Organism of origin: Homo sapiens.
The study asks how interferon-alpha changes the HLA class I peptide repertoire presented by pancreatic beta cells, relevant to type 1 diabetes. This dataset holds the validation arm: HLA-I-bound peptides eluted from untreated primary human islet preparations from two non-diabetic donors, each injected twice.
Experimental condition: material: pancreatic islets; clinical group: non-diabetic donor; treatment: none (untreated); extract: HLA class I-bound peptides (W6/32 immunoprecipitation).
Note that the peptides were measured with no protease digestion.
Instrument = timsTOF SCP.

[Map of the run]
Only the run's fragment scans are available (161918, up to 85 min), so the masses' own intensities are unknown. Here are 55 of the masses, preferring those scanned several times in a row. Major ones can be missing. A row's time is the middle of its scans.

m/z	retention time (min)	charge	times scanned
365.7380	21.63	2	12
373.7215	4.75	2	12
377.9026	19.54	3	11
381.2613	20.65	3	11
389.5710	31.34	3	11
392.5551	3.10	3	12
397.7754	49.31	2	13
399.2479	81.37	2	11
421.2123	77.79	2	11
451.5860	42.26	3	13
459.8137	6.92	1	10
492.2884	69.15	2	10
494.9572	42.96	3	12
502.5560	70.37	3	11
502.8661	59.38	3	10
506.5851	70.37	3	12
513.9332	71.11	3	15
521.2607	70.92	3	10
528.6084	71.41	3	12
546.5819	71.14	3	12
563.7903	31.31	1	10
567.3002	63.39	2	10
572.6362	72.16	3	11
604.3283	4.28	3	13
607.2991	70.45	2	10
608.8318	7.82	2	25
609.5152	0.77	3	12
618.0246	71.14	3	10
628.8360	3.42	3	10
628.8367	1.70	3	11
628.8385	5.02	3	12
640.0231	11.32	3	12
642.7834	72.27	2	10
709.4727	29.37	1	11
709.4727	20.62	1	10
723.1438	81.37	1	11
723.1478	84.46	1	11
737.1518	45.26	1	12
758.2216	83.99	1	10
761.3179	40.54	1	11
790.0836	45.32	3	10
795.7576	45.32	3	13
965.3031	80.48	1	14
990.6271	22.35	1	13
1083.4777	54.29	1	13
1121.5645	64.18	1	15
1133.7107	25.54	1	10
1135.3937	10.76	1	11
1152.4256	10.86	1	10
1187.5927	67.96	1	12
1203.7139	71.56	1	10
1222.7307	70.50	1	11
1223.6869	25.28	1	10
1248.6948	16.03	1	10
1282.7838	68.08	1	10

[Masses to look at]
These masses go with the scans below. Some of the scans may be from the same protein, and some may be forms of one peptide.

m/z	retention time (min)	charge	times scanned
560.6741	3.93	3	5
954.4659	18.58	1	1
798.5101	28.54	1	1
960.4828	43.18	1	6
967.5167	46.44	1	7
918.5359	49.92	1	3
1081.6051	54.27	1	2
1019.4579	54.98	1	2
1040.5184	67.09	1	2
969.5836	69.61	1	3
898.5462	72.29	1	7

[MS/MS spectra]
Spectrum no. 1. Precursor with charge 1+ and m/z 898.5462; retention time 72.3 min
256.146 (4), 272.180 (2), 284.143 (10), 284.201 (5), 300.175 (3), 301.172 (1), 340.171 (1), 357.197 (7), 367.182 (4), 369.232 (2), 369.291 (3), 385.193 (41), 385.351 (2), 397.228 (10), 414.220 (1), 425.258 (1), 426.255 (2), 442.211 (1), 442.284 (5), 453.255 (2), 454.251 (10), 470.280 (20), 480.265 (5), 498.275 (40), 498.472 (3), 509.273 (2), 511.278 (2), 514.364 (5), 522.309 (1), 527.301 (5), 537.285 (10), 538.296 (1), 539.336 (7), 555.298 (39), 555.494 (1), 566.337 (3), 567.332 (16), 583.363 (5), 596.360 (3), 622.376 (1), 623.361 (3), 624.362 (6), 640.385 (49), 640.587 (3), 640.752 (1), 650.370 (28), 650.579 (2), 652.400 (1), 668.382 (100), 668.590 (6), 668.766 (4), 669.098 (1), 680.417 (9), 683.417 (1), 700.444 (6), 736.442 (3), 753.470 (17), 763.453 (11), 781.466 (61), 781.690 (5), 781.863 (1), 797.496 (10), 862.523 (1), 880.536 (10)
Peptide: TPWLGLIV (confidence 0.99)
Protein: Metalloproteinase inhibitor 3 (TIMP3, P35625)
Fragment annotation: 256.146 = internal-PW-CO, 272.180 = internal-WL-CO, 284.143 = internal-PW, 284.201 = internal-LGL, 300.175 = internal-WL, 357.197 = a3, 385.193 = b3, 397.228 = internal-PWL, 454.251 = internal-PWLG, 470.280 = a4, 480.265 = b4-H2O, 498.275 = b4, 514.364 = y5, 527.301 = a5, 537.285 = b5-H2O, 538.296 = b5-H2O iso1, 555.298 = b5, 567.332 = internal-PWLGL, 640.385 = a6, 650.370 = b6-H2O, 668.382 = b6, 680.417 = internal-PWLGLI, 700.444 = y6, 753.470 = a7, 763.453 = b7-H2O, 781.466 = b7, 797.496 = y7, 880.536 = prec-H2O

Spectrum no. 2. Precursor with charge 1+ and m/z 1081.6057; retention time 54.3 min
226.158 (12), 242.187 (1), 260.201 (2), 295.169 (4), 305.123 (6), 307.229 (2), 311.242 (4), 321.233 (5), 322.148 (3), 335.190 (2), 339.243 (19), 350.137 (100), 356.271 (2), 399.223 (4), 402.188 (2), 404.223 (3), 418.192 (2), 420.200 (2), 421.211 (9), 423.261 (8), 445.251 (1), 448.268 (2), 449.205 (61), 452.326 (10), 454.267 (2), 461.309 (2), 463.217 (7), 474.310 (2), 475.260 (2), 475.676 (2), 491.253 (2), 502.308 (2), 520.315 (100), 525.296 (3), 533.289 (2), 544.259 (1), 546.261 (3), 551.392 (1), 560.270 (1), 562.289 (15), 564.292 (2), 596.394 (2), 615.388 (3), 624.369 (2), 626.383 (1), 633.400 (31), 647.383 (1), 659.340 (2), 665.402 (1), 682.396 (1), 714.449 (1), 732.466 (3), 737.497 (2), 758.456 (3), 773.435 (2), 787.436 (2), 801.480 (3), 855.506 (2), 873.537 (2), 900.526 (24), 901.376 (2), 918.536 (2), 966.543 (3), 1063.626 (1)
Peptide: DAYVLPKLY (confidence 0.99)
Protein: Putative ribosomal protein eS26-like (RPS26P11, Q5JNZ5) (or a close relative)
Fragment annotation: 226.158 = internal-PK, 242.187 = internal-KL, 295.169 = y2, 339.243 = internal-LPK, 350.137 = b3, 421.211 = a4, 423.261 = y3, 449.205 = b4, 452.326 = internal-LPKL, 502.308 = y4-H2O, 520.315 = y4, 562.289 = b5, 633.400 = y5, 659.340 = b6, 732.466 = y6, 787.436 = b7, 900.526 = b8

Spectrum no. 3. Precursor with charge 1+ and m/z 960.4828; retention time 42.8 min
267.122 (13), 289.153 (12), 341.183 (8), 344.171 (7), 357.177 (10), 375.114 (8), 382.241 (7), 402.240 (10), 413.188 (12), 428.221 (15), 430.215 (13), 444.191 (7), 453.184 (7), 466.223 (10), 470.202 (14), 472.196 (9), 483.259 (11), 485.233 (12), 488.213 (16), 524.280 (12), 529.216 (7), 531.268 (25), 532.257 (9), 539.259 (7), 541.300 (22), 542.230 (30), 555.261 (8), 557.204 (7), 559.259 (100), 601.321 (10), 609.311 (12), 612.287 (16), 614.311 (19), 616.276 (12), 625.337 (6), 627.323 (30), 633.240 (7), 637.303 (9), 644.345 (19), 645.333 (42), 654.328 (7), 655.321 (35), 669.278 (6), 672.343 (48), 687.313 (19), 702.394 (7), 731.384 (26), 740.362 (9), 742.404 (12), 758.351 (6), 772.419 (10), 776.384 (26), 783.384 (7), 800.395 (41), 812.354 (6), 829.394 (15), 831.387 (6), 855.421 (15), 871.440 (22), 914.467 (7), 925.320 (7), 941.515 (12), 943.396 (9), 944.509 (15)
Peptide: ALMNEIQAA (confidence 0.90); alternatively DTRGELQAA (confidence 0.05)
Another sequence also explains some of the peaks.
Protein: Rab GTPase-activating protein 1-like, isoform 10 (RABGAP1L, B7ZAP0)
Fragment annotation under the best match: 289.153 = y3, 357.177 = internal-NEI, 402.240 = y4, 413.188 = b4-NH3, 430.215 = b4, 485.233 = internal-NEIQ, 531.268 = a5, 542.230 = b5-NH3, 559.259 = b5, 627.323 = y6-H2O, 644.345 = a6, 645.333 = y6, 654.328 = b6-H2O, 655.321 = b6-NH3, 672.343 = b6, 758.351 = y7-H2O, 772.419 = a7, 783.384 = b7-NH3, 800.395 = b7, 871.440 = b8

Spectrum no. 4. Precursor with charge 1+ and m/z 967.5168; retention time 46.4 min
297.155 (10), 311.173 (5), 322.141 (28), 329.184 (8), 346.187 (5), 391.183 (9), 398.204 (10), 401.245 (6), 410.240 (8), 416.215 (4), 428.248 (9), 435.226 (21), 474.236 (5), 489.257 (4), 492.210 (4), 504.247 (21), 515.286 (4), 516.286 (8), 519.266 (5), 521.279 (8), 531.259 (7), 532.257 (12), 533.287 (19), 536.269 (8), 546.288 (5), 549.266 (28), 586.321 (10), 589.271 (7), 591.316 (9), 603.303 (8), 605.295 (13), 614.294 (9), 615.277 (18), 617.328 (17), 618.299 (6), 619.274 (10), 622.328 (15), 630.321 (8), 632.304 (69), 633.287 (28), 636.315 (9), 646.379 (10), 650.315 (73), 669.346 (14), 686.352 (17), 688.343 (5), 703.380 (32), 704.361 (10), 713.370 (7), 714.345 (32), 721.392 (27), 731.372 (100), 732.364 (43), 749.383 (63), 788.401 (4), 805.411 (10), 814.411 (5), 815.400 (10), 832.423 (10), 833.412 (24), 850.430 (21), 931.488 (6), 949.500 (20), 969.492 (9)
Peptide: TGYLNTVTV (confidence 0.99)
Protein: Small ribosomal subunit protein RACK1 (RACK1, P63244)
Fragment annotation: 311.173 = internal-LNT-H2O, 322.141 = b3, 329.184 = internal-LNT, 401.245 = y4-H2O, 416.215 = internal-NTVT, 428.248 = internal-LNTV, 435.226 = b4, 515.286 = y5-H2O, 521.279 = a5, 531.259 = b5-H2O, 533.287 = y5, 549.266 = b5, 622.328 = a6, 632.304 = b6-H2O, 633.287 = b6-NH3, 646.379 = y6, 650.315 = b6, 721.392 = a7, 731.372 = b7-H2O, 732.364 = b7-NH3, 749.383 = b7, 832.423 = b8-H2O, 833.412 = b8-NH3, 850.430 = b8, 949.500 = prec-H2O

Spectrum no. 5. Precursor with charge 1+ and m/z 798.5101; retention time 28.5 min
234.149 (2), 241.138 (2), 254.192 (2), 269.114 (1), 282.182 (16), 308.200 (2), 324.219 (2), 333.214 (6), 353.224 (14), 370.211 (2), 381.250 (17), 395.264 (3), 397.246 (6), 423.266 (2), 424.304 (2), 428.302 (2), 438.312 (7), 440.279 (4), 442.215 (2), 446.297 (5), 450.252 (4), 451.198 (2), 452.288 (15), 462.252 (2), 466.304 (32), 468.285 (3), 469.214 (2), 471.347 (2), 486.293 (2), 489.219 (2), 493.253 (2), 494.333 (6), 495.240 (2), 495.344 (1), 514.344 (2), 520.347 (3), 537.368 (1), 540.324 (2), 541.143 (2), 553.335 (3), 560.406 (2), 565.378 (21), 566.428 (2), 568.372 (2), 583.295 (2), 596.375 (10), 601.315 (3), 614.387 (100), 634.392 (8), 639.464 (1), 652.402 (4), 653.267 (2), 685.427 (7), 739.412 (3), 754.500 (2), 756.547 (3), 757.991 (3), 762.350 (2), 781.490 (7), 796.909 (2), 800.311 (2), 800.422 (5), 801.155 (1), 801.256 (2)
Peptide: IAPALVSK (confidence 0.99)
Protein: Alpha-enolase (ENO1, P06733)
Fragment annotation: 234.149 = y2, 254.192 = a3, 282.182 = b3, 333.214 = y3, 353.224 = b4, 381.250 = internal-PALV, 438.312 = a5, 446.297 = y4, 466.304 = b5, 468.285 = internal-PALVS, 565.378 = b6, 596.375 = y6-H2O, 614.387 = y6, 634.392 = b7-H2O, 652.402 = b7, 685.427 = y7, 781.490 = prec-NH3

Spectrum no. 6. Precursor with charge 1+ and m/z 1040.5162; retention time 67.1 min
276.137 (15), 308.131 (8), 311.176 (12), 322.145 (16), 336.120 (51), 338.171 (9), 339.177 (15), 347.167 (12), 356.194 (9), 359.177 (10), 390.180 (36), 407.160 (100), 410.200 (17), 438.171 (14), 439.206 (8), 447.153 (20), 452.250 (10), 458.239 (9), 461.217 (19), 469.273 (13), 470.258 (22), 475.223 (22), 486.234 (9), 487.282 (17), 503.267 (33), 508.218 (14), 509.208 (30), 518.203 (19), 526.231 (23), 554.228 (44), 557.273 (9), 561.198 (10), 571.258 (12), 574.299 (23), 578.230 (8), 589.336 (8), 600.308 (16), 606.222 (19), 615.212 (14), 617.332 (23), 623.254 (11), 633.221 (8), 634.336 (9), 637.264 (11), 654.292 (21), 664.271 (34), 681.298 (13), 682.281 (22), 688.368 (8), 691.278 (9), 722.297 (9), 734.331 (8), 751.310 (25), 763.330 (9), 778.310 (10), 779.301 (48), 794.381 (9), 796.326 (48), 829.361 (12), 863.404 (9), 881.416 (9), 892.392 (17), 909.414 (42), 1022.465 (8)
Peptide: DGYAFQNLI (confidence 0.99)
Protein: Serine/threonine-protein kinase tousled-like 2 (TLK2, Q86UE8)
Fragment annotation: 276.137 = internal-FQ, 308.131 = a3, 336.120 = b3, 347.167 = internal-AFQ, 356.194 = internal-QNL, 390.180 = internal-FQN, 407.160 = b4, 461.217 = internal-AFQN, 469.273 = y4-H2O, 470.258 = y4-NH3, 487.282 = y4, 503.267 = internal-FQNL, 526.231 = a5, 554.228 = b5, 617.332 = y5-NH3, 654.292 = a6, 664.271 = b6-H2O, 682.281 = b6, 688.368 = y6-NH3, 778.310 = b7-H2O, 779.301 = b7-NH3, 796.326 = b7, 881.416 = a8, 892.392 = b8-NH3, 909.414 = b8

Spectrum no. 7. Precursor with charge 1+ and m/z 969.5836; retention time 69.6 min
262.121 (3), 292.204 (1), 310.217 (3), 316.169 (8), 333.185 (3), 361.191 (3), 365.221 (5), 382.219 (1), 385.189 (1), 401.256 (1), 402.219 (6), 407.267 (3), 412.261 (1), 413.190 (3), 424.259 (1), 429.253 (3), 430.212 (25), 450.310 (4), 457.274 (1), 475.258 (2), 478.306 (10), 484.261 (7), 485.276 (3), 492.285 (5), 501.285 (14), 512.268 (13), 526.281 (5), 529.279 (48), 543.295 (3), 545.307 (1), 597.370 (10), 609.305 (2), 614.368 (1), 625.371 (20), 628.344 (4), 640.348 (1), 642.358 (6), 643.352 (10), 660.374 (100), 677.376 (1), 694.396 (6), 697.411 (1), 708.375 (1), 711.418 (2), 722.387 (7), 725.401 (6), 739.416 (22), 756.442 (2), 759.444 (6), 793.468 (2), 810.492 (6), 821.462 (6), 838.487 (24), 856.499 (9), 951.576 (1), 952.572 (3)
Peptide: LPVPAFNVI (confidence 0.99)
Protein: Alpha-enolase (ENO1, P06733) (or a close relative)
Fragment annotation: 262.121 = internal-FN, 310.217 = b3, 316.169 = internal-PAF, 361.191 = internal-FNV, 365.221 = internal-PVPA, 407.267 = b4, 430.212 = internal-PAFN, 450.310 = a5, 475.258 = y4-NH3, 478.306 = b5, 492.285 = y4, 529.279 = internal-PAFNV, 625.371 = b6, 643.352 = y6-NH3, 660.374 = y6, 711.418 = a7, 722.387 = b7-NH3, 739.416 = b7, 759.444 = y7, 810.492 = a8, 821.462 = b8-NH3, 838.487 = b8, 856.499 = y8, 951.576 = prec-H2O

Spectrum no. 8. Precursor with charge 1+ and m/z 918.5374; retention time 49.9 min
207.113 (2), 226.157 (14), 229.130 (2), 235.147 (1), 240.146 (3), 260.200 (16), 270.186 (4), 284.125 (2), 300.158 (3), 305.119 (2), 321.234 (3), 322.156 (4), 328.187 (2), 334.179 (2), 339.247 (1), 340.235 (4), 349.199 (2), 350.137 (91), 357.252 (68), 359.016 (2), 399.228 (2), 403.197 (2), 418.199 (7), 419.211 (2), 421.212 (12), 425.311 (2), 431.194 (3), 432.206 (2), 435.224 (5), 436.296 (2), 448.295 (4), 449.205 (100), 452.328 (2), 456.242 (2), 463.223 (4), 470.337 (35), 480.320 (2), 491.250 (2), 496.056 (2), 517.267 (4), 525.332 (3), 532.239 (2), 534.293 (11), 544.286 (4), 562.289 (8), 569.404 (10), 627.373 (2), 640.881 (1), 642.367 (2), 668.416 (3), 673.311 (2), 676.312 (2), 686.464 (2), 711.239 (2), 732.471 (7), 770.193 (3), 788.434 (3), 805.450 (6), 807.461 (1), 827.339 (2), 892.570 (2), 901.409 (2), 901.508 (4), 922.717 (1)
Against scan 2, the neutral mass is about 163.07 Da lighter. Shared peaks include that scan's b3, b4 and b5. Shifted by that mass: scan 2's y3 to 260.200 (y2 here), y4 to 357.252 (y3 here), y5 to 470.337 (y4 here), y6 to 569.404 (y5 here).
Peptide: DAYVLPKL (confidence 0.99)
Protein: Putative ribosomal protein eS26-like (RPS26P11, Q5JNZ5) (or a close relative)
Fragment annotation: 226.157 = internal-PK, 260.200 = y2, 334.179 = internal-AYV, 339.247 = y3-H2O, 350.137 = b3, 357.252 = y3, 421.212 = a4, 431.194 = b4-H2O, 449.205 = b4, 452.328 = y4-H2O, 470.337 = y4, 534.293 = a5, 544.286 = b5-H2O, 562.289 = b5, 569.404 = y5, 732.471 = y6, 901.508 = prec-NH3

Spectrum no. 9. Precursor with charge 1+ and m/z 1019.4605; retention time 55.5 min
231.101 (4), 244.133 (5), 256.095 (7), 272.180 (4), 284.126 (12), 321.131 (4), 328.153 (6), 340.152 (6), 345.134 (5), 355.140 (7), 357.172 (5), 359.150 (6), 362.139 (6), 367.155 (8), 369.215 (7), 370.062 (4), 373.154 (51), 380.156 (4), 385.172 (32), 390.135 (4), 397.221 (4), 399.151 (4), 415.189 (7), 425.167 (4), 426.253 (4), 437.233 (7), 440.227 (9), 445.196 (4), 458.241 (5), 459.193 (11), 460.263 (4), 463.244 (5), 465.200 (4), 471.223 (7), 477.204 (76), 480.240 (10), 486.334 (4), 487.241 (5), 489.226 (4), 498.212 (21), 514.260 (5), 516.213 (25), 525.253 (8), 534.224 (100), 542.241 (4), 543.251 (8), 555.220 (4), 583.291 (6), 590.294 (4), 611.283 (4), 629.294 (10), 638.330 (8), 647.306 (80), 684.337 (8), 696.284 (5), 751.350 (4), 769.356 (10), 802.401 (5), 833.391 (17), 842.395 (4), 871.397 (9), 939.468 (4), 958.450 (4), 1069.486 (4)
Peptide: DAWIGPETM (confidence 0.99)
Protein: Voltage-gated monoatomic cation channel TMEM109 (TMEM109, Q9BVC6)
Fragment annotation: 231.101 = internal-ET, 284.126 = internal-GPE, 328.153 = internal-PET, 362.139 = y3-H2O, 373.154 = b3, 380.156 = y3, 385.172 = internal-GPET, 459.193 = y4-H2O, 477.204 = y4, 516.213 = y5-H2O, 525.253 = b5-H2O, 534.224 = y5, 543.251 = b5, 629.294 = y6-H2O, 647.306 = y6, 751.350 = b7-H2O, 769.356 = b7, 833.391 = y7

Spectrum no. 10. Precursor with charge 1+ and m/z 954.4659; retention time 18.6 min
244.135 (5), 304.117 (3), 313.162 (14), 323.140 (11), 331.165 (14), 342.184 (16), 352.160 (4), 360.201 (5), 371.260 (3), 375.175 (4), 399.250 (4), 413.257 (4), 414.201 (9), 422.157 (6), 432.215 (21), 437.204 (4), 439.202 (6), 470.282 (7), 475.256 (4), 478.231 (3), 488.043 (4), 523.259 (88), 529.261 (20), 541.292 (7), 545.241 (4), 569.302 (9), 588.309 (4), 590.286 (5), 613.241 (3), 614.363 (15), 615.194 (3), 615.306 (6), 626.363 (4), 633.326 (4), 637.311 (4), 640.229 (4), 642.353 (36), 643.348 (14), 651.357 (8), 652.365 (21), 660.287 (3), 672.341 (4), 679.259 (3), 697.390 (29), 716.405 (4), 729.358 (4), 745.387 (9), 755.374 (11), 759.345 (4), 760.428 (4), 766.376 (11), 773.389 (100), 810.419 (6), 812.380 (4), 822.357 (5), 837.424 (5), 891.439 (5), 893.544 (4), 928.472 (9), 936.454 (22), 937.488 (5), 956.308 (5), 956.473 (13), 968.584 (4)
Peptide: TSDKPLMY (confidence 0.99)
Protein: Ubinuclein-2 (UBN2, Q6ZU65)
Fragment annotation: 244.135 = internal-DK, 304.117 = b3, 331.165 = internal-SDK, 342.184 = internal-PLM, 414.201 = b4-H2O, 432.215 = b4, 470.282 = internal-KPLM, 523.259 = y4, 529.261 = b5, 642.353 = b6, 643.348 = b6 iso1, 651.357 = y5, 745.387 = a7, 755.374 = b7-H2O, 766.376 = y6, 773.389 = b7, 936.454 = prec-H2O

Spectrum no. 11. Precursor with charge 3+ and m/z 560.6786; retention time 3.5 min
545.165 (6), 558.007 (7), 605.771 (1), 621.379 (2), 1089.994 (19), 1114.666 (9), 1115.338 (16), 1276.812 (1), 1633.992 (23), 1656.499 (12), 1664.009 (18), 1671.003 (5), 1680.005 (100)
Peptide: not identified

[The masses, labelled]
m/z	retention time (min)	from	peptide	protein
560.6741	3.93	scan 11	unknown	-
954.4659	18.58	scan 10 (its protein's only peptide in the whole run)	TSDKPLMY	UBN2 (rests on one peptide)
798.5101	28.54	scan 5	IAPALVSK	ENO1
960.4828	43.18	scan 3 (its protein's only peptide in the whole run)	ALMNEIQAA	RABGAP1L (rests on one peptide)
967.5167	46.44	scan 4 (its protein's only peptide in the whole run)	TGYLNTVTV	RACK1 (rests on one peptide)
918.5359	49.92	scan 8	DAYVLPKL	RPS26P11 (or a close relative)
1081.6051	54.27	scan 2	DAYVLPKLY	RPS26P11 (or a close relative)
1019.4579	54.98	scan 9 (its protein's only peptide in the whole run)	DAWIGPETM	TMEM109 (rests on one peptide)
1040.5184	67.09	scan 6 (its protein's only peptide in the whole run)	DGYAFQNLI	TLK2 (rests on one peptide)
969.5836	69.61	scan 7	LPVPAFNVI	ENO1 (or a close relative)
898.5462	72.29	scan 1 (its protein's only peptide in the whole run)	TPWLGLIV	TIMP3 (rests on one peptide)

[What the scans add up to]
- Scans 2 and 8: 2 peptides of Putative ribosomal protein eS26-like (RPS26P11, Q5JNZ5). These scans cover residues 60-68 of its 115 residues. Each could also come from a close relative.
- Scans 5 and 7: 2 peptides of Alpha-enolase (ENO1, P06733). These scans cover residues 73-80 and 145-153 of its 434 residues. 1 of the peptides could also come from a close relative.